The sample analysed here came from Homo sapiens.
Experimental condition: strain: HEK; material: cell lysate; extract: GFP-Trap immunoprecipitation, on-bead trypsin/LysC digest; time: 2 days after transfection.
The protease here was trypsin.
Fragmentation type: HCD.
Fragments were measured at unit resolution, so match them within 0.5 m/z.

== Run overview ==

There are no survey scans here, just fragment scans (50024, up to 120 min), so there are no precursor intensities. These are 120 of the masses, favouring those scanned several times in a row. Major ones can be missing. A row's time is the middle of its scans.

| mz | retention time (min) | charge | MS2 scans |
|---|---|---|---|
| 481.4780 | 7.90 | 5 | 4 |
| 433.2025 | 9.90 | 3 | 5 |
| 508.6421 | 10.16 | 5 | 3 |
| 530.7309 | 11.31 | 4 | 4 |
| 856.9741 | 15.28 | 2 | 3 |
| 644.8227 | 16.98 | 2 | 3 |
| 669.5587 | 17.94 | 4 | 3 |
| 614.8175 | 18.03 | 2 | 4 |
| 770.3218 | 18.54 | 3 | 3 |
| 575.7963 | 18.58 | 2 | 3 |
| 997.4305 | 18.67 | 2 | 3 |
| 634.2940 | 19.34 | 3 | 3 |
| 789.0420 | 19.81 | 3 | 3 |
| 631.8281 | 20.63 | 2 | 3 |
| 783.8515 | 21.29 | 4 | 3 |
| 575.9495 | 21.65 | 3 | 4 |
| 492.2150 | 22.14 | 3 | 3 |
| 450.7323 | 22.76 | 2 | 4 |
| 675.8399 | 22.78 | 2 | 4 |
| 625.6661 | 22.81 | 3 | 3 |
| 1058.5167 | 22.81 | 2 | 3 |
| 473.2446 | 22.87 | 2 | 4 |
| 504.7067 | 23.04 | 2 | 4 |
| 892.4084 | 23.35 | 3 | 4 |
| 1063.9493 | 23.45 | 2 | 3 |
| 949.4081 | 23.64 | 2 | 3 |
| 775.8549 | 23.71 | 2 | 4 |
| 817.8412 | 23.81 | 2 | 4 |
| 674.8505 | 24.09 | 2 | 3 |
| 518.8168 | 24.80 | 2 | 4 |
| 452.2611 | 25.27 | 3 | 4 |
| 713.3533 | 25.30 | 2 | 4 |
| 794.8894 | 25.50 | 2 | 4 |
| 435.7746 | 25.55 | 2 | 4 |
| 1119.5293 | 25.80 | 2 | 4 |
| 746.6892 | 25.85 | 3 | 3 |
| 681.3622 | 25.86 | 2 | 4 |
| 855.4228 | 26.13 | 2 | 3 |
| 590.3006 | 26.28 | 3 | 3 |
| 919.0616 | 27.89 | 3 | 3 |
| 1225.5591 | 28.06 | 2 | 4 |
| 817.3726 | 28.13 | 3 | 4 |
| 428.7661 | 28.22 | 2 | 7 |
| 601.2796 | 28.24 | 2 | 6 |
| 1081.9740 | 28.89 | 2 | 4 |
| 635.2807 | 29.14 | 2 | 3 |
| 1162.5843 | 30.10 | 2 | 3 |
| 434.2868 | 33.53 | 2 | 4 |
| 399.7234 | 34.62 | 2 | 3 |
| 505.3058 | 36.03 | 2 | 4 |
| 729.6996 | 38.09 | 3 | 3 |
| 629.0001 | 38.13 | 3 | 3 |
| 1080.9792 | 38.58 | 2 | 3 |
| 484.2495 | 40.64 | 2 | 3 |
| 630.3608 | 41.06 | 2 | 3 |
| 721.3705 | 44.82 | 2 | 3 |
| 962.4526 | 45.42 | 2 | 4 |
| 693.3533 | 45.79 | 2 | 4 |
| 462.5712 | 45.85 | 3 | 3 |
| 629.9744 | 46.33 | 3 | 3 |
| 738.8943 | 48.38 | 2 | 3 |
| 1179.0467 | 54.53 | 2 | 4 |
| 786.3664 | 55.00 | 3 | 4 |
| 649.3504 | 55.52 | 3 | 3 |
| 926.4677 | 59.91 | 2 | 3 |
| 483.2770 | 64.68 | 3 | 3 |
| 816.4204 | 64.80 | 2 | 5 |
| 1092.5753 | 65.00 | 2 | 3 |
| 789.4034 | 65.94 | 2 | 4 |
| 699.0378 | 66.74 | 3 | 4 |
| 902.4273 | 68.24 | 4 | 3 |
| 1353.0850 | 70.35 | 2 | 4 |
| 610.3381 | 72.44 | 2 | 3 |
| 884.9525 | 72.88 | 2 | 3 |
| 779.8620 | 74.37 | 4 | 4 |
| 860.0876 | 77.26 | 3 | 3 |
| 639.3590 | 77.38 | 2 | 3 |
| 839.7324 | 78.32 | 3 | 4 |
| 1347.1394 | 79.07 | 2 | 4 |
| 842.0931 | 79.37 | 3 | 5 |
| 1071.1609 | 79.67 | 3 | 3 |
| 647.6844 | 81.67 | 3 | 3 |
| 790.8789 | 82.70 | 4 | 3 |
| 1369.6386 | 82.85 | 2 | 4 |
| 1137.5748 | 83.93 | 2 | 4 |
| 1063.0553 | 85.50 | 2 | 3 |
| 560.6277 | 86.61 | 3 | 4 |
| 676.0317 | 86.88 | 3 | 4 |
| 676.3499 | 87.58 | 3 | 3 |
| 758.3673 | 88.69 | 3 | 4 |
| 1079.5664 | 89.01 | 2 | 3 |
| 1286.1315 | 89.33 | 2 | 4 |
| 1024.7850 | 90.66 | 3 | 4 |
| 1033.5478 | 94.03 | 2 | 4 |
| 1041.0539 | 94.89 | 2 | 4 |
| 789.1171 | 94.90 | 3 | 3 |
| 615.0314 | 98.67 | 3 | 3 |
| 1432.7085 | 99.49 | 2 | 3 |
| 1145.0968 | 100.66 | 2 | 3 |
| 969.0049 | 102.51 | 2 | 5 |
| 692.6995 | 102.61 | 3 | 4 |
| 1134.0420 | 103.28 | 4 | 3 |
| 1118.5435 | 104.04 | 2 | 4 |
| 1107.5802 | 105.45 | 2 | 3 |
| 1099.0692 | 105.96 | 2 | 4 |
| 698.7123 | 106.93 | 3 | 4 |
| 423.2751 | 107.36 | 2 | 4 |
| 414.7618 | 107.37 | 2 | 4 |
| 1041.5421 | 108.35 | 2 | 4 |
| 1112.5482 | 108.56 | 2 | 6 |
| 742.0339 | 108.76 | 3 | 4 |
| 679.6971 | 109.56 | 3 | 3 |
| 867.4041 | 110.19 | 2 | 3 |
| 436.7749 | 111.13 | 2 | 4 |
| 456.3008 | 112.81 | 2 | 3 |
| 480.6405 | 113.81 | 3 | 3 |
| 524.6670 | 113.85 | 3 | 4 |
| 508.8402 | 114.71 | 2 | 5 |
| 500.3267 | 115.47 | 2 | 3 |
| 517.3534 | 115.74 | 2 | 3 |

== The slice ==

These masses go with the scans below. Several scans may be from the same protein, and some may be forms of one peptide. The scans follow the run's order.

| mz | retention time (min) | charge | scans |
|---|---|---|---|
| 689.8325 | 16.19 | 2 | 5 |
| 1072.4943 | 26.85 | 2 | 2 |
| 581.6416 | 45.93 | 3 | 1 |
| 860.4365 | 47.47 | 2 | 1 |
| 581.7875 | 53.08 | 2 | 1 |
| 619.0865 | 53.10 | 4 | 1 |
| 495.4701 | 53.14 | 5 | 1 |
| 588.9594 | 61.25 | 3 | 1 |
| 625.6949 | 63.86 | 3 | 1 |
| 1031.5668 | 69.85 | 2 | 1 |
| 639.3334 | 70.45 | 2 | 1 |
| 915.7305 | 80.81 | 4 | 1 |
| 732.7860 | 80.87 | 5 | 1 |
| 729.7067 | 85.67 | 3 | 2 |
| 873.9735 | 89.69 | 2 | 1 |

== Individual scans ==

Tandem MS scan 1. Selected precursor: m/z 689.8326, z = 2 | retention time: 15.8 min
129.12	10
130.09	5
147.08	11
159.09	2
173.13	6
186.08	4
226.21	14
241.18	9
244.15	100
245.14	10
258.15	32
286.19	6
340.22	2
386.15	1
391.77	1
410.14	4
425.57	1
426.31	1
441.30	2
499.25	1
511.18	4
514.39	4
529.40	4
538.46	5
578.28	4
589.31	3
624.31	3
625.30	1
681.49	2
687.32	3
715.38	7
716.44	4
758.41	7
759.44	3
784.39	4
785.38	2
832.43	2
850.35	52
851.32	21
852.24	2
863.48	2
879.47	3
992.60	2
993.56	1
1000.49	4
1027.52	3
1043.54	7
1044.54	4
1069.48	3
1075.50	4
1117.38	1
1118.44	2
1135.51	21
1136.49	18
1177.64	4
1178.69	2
Potential peptides:
1) SRDLGTQQDSSGK | 0.85
2) something unlisted | 0.15
Source protein: Little elongation complex subunit 1 (ICE1, Q9Y2F5)
Interpreted peaks: 147.08 = y1+, 850.35 = y8+, 1135.51 = y11+, 244.15 = b2+, 529.40 = b5+, 758.41 = b7+, 129.12 = y1-H2O+, 186.08 = y2-H2O+, 1118.44 = y11-NH3+, 226.21 = b2-H2O+, 511.18 = b5-H2O+, 759.44 = b7+ iso1, 851.32 = y8+ iso1, 1136.49 = y11+ iso1

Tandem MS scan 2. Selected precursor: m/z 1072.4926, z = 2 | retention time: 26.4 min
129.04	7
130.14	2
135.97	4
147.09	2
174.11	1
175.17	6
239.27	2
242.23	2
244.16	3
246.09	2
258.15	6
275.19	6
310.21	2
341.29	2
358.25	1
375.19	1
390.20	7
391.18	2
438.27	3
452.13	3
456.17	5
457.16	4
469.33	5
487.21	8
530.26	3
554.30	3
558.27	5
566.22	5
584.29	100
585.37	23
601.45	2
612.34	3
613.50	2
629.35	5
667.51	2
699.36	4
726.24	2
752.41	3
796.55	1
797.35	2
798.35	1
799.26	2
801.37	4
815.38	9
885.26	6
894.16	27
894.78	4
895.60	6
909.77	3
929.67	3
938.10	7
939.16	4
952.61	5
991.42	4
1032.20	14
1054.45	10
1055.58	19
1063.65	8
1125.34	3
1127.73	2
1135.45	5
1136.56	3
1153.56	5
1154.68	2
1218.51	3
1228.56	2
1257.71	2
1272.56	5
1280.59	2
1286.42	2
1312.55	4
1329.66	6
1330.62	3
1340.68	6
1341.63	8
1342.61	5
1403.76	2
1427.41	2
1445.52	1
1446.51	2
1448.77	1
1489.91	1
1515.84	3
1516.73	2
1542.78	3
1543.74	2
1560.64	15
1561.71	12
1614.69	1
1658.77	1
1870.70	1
Potential peptides:
1) NDKEAAGEGPALYEDPPDQK | 0.99
Source protein: DNA repair nuclease/redox regulator APEX1 (APEX1, P27695)
Interpreted peaks: 147.09 = y1+, 275.19 = y2+, 390.20 = y3+, 584.29 = y5+, 699.36 = y6+, 991.42 = y8+, 1272.56 = y11+, 1329.66 = y12+, 894.16 = y17++, 558.27 = b5+, 629.35 = b6+, 815.38 = b8+, 1153.56 = b12+, 1560.64 = b15+, 129.04 = y1-H2O+, 258.15 = y2-NH3+, 566.22 = y5-H2O+, 1312.55 = y12-NH3+, 612.34 = b6-NH3+, 797.35 = b8-H2O+, 1135.45 = b12-H2O+, 1542.78 = b15-H2O+, 530.26 = a5+, 1063.65 = parent-H2O++, 135.97 = immonium Y, 391.18 = y3+ iso1, 585.37 = y5+ iso1, 1154.68 = b12+ iso1, 1330.62 = y12+ iso1, 1561.71 = b15+ iso1

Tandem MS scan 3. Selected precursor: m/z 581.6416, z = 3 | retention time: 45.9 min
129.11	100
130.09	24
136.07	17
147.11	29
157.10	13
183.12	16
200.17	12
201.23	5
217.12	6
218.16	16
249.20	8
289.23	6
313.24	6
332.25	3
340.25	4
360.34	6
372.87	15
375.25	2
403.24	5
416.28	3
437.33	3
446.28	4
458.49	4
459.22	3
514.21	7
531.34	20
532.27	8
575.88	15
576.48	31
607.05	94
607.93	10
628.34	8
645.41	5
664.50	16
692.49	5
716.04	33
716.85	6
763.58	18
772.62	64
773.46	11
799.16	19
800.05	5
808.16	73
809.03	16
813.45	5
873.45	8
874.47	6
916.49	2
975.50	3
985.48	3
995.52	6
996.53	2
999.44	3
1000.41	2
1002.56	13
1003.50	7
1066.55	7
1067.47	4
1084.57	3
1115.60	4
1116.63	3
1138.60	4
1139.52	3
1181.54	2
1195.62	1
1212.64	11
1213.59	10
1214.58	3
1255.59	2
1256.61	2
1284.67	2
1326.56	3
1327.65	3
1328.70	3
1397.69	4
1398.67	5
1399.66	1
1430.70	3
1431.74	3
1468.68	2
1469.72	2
Potential peptides:
1) KALCDPLEEVREAAAK | 0.90
Source protein: Stalled ribosome sensor GCN1 (GCN1, Q92616)
Interpreted peaks: 147.11 = y1+, 218.16 = y2+, 289.23 = y3+, 360.34 = y4+, 645.41 = y6+, 873.45 = y8+, 437.33 = y8++, 1002.56 = y9+, 1115.60 = y10+, 1212.64 = y11+, 607.05 = y11++, 1327.65 = y12+, 664.50 = y12++, 1430.70 = y13+, 716.04 = y13++, 772.62 = y14++, 808.16 = y15++, 200.17 = b2+, 313.24 = b3+, 157.10 = b3++, 416.28 = b4+, 531.34 = b5+, 999.44 = b9+, 692.49 = b12++, 129.11 = y1-H2O+, 985.48 = y9-NH3+, 183.12 = b2-NH3+, 514.21 = b5-NH3+, 372.87 = y7++ or y10+++, 763.58 = b14++ or y14-H2O++, 799.16 = b15++ or y15-H2O++, 575.88 = parent-H2O+++, 532.27 = b5+ iso1, 874.47 = y8+ iso1, 1000.41 = b9+ iso1, 1003.50 = y9+ iso1, 1116.63 = y10+ iso1, 1213.59 = y11+ iso1, 1328.70 = y12+ iso1

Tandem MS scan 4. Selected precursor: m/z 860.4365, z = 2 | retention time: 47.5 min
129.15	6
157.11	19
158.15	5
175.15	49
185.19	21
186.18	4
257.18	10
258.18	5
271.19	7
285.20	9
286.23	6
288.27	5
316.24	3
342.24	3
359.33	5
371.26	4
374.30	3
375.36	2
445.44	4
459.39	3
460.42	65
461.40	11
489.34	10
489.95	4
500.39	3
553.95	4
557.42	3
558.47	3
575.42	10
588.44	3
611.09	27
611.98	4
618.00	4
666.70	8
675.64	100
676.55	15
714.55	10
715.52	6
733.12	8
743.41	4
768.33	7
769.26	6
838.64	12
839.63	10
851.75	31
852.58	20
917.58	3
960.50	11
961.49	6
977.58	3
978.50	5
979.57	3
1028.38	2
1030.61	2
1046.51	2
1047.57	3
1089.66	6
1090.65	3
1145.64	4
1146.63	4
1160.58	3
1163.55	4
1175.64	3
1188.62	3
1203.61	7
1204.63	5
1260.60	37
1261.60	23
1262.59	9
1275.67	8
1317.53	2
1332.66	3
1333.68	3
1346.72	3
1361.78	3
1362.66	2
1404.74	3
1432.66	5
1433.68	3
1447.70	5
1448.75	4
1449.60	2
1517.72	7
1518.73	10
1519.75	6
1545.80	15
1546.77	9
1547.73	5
Potential peptides:
1) ALADENEFVRDTALR | 0.99
Source protein: Stalled ribosome sensor GCN1 (GCN1, Q92616)
Interpreted peaks: 175.15 = y1+, 288.27 = y2+, 359.33 = y3+, 460.42 = y4+, 575.42 = y5+, 977.58 = y8+, 489.34 = y8++, 553.95 = y9++, 611.09 = y10++, 675.64 = y11++, 733.12 = y12++, 185.19 = b2+, 371.26 = b4+, 500.39 = b5+, 743.41 = b7+, 1145.64 = b10+, 1260.60 = b11+, 1361.78 = b12+, 1432.66 = b13+, 1545.80 = b14+, 271.19 = y2-NH3+, 342.24 = y3-NH3+, 557.42 = y5-H2O+, 960.50 = y8-NH3+, 1089.66 = y9-NH3+, 1203.61 = y10-NH3+, 1332.66 = y11-NH3+, 1447.70 = y12-NH3+, 1518.73 = y13-NH3+, 1333.68 = a12+, 1404.74 = a13+, 157.11 = y1-H2O+ or a2+, 851.75 = parent-H2O++, 461.40 = y4+ iso1, 1090.65 = y9-NH3+ iso1, 1204.63 = y10-NH3+ iso1, 1261.60 = b11+ iso1, 1362.66 = b12+ iso1, 1433.68 = b13+ iso1, 1448.75 = y12-NH3+ iso1, 1519.75 = y13-NH3+ iso1, 1546.77 = b14+ iso1

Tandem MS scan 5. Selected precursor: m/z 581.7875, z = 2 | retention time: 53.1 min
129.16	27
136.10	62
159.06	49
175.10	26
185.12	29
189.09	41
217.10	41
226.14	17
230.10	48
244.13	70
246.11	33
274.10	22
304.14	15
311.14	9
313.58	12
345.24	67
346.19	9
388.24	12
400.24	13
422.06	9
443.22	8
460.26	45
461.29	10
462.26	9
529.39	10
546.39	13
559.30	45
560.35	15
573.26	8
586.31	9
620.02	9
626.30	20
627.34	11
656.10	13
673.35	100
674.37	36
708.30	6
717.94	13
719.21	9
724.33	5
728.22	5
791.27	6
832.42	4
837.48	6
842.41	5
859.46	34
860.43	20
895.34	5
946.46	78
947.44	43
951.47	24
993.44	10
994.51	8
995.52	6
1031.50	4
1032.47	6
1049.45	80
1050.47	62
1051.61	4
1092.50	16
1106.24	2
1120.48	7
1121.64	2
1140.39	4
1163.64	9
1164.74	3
Potential peptides:
1) ICSWNVDGLR | 0.90
Source protein: DNA repair nuclease/redox regulator APEX1 (APEX1, P27695)
Interpreted peaks: 175.10 = y1+, 345.24 = y3+, 460.26 = y4+, 559.30 = y5+, 673.35 = y6+, 859.46 = y7+, 946.46 = y8+, 1049.45 = y9+, 217.10 = b2+, 304.14 = b3+, 443.22 = y4-NH3+, 842.41 = y7-NH3+, 1031.50 = y9-H2O+, 1032.47 = y9-NH3+, 586.31 = b5-H2O+, 189.09 = a2+, 159.06 = immonium W, 461.29 = y4+ iso1, 560.35 = y5+ iso1, 674.37 = y6+ iso1, 860.43 = y7+ iso1, 947.44 = y8+ iso1, 1050.47 = y9+ iso1

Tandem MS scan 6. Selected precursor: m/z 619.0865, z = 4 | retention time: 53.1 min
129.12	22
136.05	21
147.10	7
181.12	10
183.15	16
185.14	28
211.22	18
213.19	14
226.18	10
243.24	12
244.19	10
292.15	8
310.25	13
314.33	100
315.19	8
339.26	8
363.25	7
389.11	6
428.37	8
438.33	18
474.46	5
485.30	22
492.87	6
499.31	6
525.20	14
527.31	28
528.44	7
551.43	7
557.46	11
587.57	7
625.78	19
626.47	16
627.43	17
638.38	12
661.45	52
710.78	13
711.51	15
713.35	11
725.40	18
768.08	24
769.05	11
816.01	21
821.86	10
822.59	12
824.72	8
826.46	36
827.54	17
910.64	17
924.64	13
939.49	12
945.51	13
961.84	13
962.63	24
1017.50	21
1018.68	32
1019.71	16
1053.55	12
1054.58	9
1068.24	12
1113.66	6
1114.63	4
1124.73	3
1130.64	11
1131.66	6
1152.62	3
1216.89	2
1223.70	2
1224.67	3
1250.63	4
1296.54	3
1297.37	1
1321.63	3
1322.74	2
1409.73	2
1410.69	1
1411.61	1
Potential peptides:
1) KPLVLCGDLNVAHEEIDLRNPK | 0.90
Source protein: DNA repair nuclease/redox regulator APEX1 (APEX1, P27695)
Interpreted peaks: 147.10 = y1+, 627.43 = y5+, 314.33 = y5++, 428.37 = y7++, 492.87 = y8++, 1113.66 = y9+, 557.46 = y9++, 1250.63 = y10+, 625.78 = y10++, 1321.63 = y11+, 661.45 = y11++, 710.78 = y12++, 474.46 = y12+++, 768.08 = y13++, 824.72 = y14++, 910.64 = y16++, 961.84 = y17++, 1018.68 = y18++, 1068.24 = y19++, 1124.73 = y20++, 226.18 = b2+, 339.26 = b3+, 438.33 = b4+, 551.43 = b5+, 711.51 = b7+, 826.46 = b8+, 939.49 = b9+, 1053.55 = b10+, 527.31 = b10++, 1152.62 = b11+, 1223.70 = b12+, 129.12 = y1-H2O+, 725.40 = y6-NH3+, 827.54 = b8+ iso1, 1054.58 = b10+ iso1, 1114.63 = y9+ iso1, 1322.74 = y11+ iso1

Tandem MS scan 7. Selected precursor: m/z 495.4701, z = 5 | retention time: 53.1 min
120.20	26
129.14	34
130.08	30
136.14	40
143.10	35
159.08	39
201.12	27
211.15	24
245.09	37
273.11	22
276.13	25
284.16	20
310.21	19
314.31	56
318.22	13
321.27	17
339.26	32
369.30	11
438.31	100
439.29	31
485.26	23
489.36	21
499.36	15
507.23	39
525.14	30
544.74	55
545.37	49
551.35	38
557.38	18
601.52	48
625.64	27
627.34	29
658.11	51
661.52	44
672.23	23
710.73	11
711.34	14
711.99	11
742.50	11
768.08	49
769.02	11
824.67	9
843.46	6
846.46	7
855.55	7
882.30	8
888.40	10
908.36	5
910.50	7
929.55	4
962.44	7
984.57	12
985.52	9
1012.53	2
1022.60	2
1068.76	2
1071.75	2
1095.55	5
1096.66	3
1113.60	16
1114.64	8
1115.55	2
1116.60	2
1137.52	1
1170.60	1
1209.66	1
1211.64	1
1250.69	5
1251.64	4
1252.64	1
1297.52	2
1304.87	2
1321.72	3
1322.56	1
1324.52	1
The same neutral mass as scan 6, in a different charge state and at about the same time. The peaks in common include scan 6's y9++, y10+, y11+, y11++, y12++, y13++, y14++ and y16++.
Potential peptides:
1) KPLVLCGDLNVAHEEIDLRNPK | 0.90
Source protein: DNA repair nuclease/redox regulator APEX1 (APEX1, P27695)
Interpreted peaks: 627.34 = y5+, 314.31 = y5++, 742.50 = y6+, 855.55 = y7+, 984.57 = y8+, 1113.60 = y9+, 557.38 = y9++, 1250.69 = y10+, 1321.72 = y11+, 661.52 = y11++, 710.73 = y12++, 768.08 = y13++, 824.67 = y14++, 882.30 = y15++, 910.50 = y16++, 962.44 = y17++, 339.26 = b3+, 438.31 = b4+, 551.35 = b5+, 276.13 = b5++, 711.34 = b7+, 129.14 = y1-H2O+, 1095.55 = y9-H2O+, 321.27 = b3-H2O+, 672.23 = b13-H2O++ or b13-NH3++, 439.29 = b4+ iso1, 985.52 = y8+ iso1, 1096.66 = y9-H2O+ iso1, 1114.64 = y9+ iso1, 1251.64 = y10+ iso1, 1322.56 = y11+ iso1

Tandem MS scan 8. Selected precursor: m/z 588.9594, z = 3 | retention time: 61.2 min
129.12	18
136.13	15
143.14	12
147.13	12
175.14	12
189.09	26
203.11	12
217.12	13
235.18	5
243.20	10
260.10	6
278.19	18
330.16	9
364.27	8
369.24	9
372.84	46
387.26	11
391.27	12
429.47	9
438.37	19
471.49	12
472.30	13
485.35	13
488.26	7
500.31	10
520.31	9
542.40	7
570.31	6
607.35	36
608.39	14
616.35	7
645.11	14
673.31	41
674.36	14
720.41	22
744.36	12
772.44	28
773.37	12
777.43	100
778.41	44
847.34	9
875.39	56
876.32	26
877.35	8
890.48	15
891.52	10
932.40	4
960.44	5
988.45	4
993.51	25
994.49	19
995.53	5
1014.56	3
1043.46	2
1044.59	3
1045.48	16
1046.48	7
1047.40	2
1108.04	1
Potential peptides:
1) SDERQGVCIGLSEIMK | 0.90
Source protein: Stalled ribosome sensor GCN1 (GCN1, Q92616)
Interpreted peaks: 147.13 = y1+, 278.19 = y2+, 391.27 = y3+, 520.31 = y4+, 607.35 = y5+, 720.41 = y6+, 777.43 = y7+, 890.48 = y8+, 993.51 = y9+, 203.11 = b2+, 488.26 = b4+, 616.35 = b5+, 673.31 = b6+, 772.44 = b7+, 875.39 = b8+, 438.37 = b8++, 988.45 = b9+, 1045.48 = b10+, 129.12 = y1-H2O+, 260.10 = y2-H2O+, 175.14 = a2+, 960.44 = a9+, 744.36 = b14++ or a7+, 608.39 = y5+ iso1, 674.36 = b6+ iso1, 773.37 = b7+ iso1, 778.41 = y7+ iso1, 876.32 = b8+ iso1, 891.52 = y8+ iso1, 994.49 = y9+ iso1, 1046.48 = b10+ iso1

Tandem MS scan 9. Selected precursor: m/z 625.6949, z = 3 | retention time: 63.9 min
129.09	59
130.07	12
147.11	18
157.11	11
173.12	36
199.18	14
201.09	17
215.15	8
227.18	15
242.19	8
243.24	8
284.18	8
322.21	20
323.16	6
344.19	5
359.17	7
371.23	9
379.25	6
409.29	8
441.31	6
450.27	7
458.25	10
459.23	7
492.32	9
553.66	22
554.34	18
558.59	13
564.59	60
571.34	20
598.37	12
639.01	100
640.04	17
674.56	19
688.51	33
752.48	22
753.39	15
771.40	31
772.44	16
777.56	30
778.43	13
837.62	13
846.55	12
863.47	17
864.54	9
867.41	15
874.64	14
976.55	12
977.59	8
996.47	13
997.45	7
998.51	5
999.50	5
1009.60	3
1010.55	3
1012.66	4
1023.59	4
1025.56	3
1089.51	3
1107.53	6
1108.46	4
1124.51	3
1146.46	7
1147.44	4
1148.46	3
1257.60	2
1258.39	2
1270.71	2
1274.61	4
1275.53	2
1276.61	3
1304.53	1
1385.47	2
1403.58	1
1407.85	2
Potential peptides:
1) LAHGLLEELKTVLSSHK | 0.99
Source protein: Stalled ribosome sensor GCN1 (GCN1, Q92616)
Interpreted peaks: 147.11 = y1+, 284.18 = y2+, 371.23 = y3+, 458.25 = y4+, 571.34 = y5+, 771.40 = y7+, 450.27 = y8++, 1012.66 = y9+, 1270.71 = y11+, 777.56 = y14++, 564.59 = y15+++, 322.21 = b3+, 379.25 = b4+, 492.32 = b5+, 863.47 = b8+, 976.55 = b9+, 129.09 = y1-H2O+, 554.34 = y5-NH3+, 157.11 = a2+, 772.44 = y7+ iso1, 864.54 = b8+ iso1, 977.59 = b9+ iso1

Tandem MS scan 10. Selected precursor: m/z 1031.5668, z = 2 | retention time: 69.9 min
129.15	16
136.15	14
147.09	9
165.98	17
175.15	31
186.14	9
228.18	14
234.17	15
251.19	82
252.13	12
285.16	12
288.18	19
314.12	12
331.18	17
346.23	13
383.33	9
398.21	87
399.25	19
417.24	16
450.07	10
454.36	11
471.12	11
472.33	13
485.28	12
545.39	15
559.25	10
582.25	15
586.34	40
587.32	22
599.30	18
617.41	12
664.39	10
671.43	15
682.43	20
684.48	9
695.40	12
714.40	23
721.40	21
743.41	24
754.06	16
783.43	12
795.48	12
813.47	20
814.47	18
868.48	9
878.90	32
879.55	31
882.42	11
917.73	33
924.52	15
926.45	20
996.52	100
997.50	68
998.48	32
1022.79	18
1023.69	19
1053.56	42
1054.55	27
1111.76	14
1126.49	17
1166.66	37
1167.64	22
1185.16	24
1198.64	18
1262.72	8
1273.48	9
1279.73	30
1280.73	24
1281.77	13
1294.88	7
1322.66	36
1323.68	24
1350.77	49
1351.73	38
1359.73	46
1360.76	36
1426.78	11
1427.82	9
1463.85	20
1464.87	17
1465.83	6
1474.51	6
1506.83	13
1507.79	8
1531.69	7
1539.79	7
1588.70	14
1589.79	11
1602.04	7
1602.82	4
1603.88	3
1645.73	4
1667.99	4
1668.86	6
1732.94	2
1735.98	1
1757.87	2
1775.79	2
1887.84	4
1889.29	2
Potential peptides:
1) LDAGNQLALIEELHKEIR | 0.99
Source protein: Stalled ribosome sensor GCN1 (GCN1, Q92616)
Interpreted peaks: 175.15 = y1+, 288.18 = y2+, 417.24 = y3+, 545.39 = y4+, 682.43 = y5+, 795.48 = y6+, 924.52 = y7+, 1053.56 = y8+, 1166.66 = y9+, 1279.73 = y10+, 1350.77 = y11+, 1463.85 = y12+, 917.73 = y16++, 471.12 = b5+, 599.30 = b6+, 783.43 = b8+, 1645.73 = b15+, 1887.84 = b17+, 664.39 = y5-H2O+, 1262.72 = y10-NH3+, 582.25 = b6-NH3+, 695.40 = b7-NH3+, 1757.87 = b16-NH3+, 868.48 = a9+, 1022.79 = parent-H2O++, 1054.55 = y8+ iso1, 1167.64 = y9+ iso1, 1280.73 = y10+ iso1, 1351.73 = y11+ iso1, 1464.87 = y12+ iso1

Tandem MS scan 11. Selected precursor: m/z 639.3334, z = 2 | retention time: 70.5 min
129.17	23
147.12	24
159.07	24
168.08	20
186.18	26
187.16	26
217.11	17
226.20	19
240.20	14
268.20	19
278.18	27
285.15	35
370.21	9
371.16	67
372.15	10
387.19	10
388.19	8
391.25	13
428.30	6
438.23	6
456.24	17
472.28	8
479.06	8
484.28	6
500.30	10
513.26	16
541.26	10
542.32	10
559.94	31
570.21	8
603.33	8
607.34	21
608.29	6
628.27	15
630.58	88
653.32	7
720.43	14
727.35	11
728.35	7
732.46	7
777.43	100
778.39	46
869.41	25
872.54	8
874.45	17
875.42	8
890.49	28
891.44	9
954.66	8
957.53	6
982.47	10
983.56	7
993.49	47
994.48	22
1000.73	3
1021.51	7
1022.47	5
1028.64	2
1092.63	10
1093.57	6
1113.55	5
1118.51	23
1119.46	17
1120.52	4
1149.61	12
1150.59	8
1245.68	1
Against scan 8, this peptide measures about 487.20 Da lighter. The peaks in common include scan 8's y1+, y2+, y3+, y5+, y6+, y7+, y8+ and y9+. Moved by the same mass: that scan's b6+ to 186.18 (b2+ here), b7+ to 285.15 (b3+ here), b8+ to 388.19 (b4+ here).
Potential peptides:
1) QGVCIGLSEIMK | 0.90
Source protein: Stalled ribosome sensor GCN1 (GCN1, Q92616)
Interpreted peaks: 147.12 = y1+, 278.18 = y2+, 391.25 = y3+, 607.34 = y5+, 720.43 = y6+, 777.43 = y7+, 890.49 = y8+, 993.49 = y9+, 1092.63 = y10+, 1149.61 = y11+, 186.18 = b2+, 285.15 = b3+, 388.19 = b4+, 129.17 = y1-H2O+, 872.54 = y8-H2O+, 168.08 = b2-H2O+, 268.20 = b3-NH3+, 370.21 = b4-H2O+, 371.16 = b4-NH3+, 484.28 = b5-NH3+, 541.26 = b6-NH3+, 653.32 = b7-H2O+, 869.41 = b9-H2O+, 982.47 = b10-H2O+, 1113.55 = b11-H2O+, 630.58 = parent-H2O++, 372.15 = b4-NH3+ iso1, 608.29 = y5+ iso1, 778.39 = y7+ iso1, 891.44 = y8+ iso1, 994.48 = y9+ iso1, 1093.57 = y10+ iso1, 1150.59 = y11+ iso1

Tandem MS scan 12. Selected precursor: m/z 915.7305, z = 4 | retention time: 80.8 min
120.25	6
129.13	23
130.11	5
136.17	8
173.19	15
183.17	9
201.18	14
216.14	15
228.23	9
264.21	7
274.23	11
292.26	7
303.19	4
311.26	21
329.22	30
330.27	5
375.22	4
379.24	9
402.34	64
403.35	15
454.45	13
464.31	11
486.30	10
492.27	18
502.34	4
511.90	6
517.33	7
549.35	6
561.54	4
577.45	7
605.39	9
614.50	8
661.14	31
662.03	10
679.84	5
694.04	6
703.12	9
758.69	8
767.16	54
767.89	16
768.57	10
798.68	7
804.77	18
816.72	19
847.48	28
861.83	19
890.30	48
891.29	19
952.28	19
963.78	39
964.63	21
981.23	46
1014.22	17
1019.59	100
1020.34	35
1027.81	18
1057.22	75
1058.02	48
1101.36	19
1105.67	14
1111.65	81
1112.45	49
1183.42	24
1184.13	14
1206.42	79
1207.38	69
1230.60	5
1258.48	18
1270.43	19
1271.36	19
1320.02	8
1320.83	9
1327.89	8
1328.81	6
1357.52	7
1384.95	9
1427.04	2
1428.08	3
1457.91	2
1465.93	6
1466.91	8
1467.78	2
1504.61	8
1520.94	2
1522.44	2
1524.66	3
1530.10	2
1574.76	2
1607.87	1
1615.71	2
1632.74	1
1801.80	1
Potential peptides:
1) LSQYLDSSQVKPLFQFFVPDALNDRHPDVRK | 0.99
Source protein: Stalled ribosome sensor GCN1 (GCN1, Q92616)
Interpreted peaks: 303.19 = y2+, 402.34 = y3+, 517.33 = y4+, 614.50 = y5+, 454.45 = y7++, 1320.83 = y11+, 661.14 = y11++, 767.16 = y13++, 816.72 = y14++, 890.30 = y15++, 963.78 = y16++, 1027.81 = y17++, 1101.36 = y18++, 804.77 = y20+++, 1270.43 = y21++, 847.48 = y21+++, 952.28 = y24+++, 981.23 = y25+++, 1019.59 = y26+++, 1057.22 = y27+++, 1111.65 = y28+++, 201.18 = b2+, 329.22 = b3+, 492.27 = b4+, 605.39 = b5+, 129.13 = y1-H2O+, 183.17 = b2-H2O+, 311.26 = b3-H2O+, 173.19 = a2+, 464.31 = a4+, 577.45 = a5+, 1206.42 = y20++ or b21++, 120.25 = immonium F, 136.17 = immonium Y, 403.35 = y3+ iso1

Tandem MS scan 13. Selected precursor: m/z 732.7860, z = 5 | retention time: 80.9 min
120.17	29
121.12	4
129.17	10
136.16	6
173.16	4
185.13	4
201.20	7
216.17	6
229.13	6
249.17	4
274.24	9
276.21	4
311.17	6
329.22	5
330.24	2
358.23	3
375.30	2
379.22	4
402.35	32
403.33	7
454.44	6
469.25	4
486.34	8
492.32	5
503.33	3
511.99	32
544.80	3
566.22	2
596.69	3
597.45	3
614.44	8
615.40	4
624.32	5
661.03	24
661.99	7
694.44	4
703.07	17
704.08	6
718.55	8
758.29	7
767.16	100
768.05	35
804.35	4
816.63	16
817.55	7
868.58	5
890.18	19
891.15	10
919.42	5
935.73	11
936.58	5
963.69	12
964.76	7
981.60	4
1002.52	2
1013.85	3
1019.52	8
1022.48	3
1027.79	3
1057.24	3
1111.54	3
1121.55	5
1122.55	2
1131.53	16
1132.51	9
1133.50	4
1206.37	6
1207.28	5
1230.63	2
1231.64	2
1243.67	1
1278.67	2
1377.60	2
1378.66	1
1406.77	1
Same neutral mass as scan 12, in a different charge state and at about the same time. Shared peaks include scan 12's y7++, y11++, y13++, y14++, y15++, y16++, y17++ and y26+++.
Potential peptides:
1) LSQYLDSSQVKPLFQFFVPDALNDRHPDVRK | 0.99
Source protein: Stalled ribosome sensor GCN1 (GCN1, Q92616)
Interpreted peaks: 402.35 = y3+, 614.44 = y5+, 454.44 = y7++, 661.03 = y11++, 718.55 = y12++, 767.16 = y13++, 816.63 = y14++, 890.18 = y15++, 963.69 = y16++, 1027.79 = y17++, 1019.52 = y26+++, 201.20 = b2+, 329.22 = b3+, 492.32 = b4+, 1121.55 = b10+, 129.17 = y1-H2O+, 311.17 = b3-H2O+, 173.16 = a2+, 511.99 = y8++ or b9++, 120.17 = immonium F, 136.16 = immonium Y, 403.33 = y3+ iso1, 615.40 = y5+ iso1, 1122.55 = b10+ iso1

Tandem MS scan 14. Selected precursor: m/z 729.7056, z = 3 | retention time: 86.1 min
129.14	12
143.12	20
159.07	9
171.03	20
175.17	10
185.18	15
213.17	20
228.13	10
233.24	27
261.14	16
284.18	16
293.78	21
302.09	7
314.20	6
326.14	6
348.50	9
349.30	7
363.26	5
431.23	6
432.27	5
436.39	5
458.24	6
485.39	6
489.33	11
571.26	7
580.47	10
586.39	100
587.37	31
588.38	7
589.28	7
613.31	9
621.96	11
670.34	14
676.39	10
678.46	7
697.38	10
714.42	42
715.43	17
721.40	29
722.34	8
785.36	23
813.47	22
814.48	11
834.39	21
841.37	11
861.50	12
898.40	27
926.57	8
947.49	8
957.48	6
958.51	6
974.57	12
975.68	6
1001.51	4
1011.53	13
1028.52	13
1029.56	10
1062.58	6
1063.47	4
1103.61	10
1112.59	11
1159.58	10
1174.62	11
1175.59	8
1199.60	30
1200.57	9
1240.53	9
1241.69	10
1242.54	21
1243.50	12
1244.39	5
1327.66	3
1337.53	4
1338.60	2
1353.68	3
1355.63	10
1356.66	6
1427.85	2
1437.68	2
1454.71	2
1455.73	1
Potential peptides:
1) GLDWVKEEAPDILCLQETK | 0.90
Source protein: DNA repair nuclease/redox regulator APEX1 (APEX1, P27695)
Interpreted peaks: 721.40 = y6+, 834.39 = y7+, 947.49 = y8+, 1062.58 = y9+, 1159.58 = y10+, 580.47 = y10++, 171.03 = b2+, 571.26 = b5+, 957.48 = b8+, 1028.52 = b9+, 1240.53 = b11+, 1353.68 = b12+, 785.36 = b14++, 129.14 = y1-H2O+, 143.12 = a2+, 159.07 = immonium W, 722.34 = y6+ iso1, 1029.56 = b9+ iso1, 1063.47 = y9+ iso1

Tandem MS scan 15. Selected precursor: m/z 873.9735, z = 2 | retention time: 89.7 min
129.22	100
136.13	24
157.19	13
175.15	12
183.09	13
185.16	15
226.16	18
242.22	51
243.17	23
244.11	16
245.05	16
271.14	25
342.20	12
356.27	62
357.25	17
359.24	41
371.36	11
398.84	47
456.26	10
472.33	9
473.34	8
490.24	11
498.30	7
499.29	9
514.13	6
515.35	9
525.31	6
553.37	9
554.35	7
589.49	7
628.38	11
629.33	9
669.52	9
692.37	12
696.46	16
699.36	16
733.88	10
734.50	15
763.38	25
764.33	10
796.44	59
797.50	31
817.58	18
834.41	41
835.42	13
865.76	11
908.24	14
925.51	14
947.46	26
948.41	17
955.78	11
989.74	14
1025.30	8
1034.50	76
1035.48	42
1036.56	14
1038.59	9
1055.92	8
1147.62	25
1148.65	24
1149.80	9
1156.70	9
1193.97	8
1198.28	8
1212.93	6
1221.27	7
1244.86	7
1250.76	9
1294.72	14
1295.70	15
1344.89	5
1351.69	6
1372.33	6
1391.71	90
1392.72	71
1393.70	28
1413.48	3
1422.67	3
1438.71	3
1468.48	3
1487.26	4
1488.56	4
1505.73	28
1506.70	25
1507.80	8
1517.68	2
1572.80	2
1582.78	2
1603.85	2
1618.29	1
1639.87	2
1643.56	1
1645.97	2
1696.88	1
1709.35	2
Potential peptides:
1) IKNPFLSLAACVMPSR | 0.90
Source protein: Stalled ribosome sensor GCN1 (GCN1, Q92616)
Interpreted peaks: 175.15 = y1+, 359.24 = y3+, 490.24 = y4+, 589.49 = y5+, 692.37 = y6+, 763.38 = y7+, 834.41 = y8+, 947.46 = y9+, 1034.50 = y10+, 1147.62 = y11+, 1294.72 = y12+, 1391.71 = y13+, 1505.73 = y14+, 817.58 = y15++, 242.22 = b2+, 356.27 = b3+, 1572.80 = b15+, 157.19 = y1-H2O+, 245.05 = y2-NH3+, 342.20 = y3-NH3+, 472.33 = y4-H2O+, 696.46 = b6-NH3+, 1038.59 = b10-NH3+, 357.25 = b3+ iso1, 764.33 = y7+ iso1, 835.42 = y8+ iso1, 948.41 = y9+ iso1, 1035.48 = y10+ iso1, 1295.70 = y12+ iso1, 1392.72 = y13+ iso1, 1506.70 = y14+ iso1

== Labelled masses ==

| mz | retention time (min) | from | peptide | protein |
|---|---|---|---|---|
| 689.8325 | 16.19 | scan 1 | SRDLGTQQDSSGK | ICE1 |
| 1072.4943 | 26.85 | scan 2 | NDKEAAGEGPALYEDPPDQK | APEX1 |
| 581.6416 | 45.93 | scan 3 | KALCDPLEEVREAAAK | GCN1 |
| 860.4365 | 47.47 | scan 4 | ALADENEFVRDTALR | GCN1 |
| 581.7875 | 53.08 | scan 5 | ICSWNVDGLR | APEX1 |
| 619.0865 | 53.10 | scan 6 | KPLVLCGDLNVAHEEIDLRNPK | APEX1 |
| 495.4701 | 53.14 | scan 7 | KPLVLCGDLNVAHEEIDLRNPK | APEX1 |
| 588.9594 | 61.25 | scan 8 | SDERQGVCIGLSEIMK | GCN1 |
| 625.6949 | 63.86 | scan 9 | LAHGLLEELKTVLSSHK | GCN1 |
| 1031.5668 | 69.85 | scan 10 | LDAGNQLALIEELHKEIR | GCN1 |
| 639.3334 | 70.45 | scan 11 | QGVCIGLSEIMK | GCN1 |
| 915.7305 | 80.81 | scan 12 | LSQYLDSSQVKPLFQFFVPDALNDRHPDVRK | GCN1 |
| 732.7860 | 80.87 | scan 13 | LSQYLDSSQVKPLFQFFVPDALNDRHPDVRK | GCN1 |
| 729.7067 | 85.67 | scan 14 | GLDWVKEEAPDILCLQETK | APEX1 |
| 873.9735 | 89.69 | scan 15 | IKNPFLSLAACVMPSR | GCN1 |

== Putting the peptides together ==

- Scans 2, 5, 6, 7 and 14: 4 peptides of DNA repair nuclease/redox regulator APEX1 (APEX1, P27695). These scans cover residues 33-52, 64-73, 80-98 and 203-224 of its 318 residues.
- Scans 3, 4, 8, 9, 10, 11, 12, 13 and 15: 8 peptides of Stalled ribosome sensor GCN1 (GCN1, Q92616). These scans cover residues 600-616, 897-912, 1244-1274, 1785-1799, 1977-1992, 2012-2027 and 2223-2240 of its 2671 residues.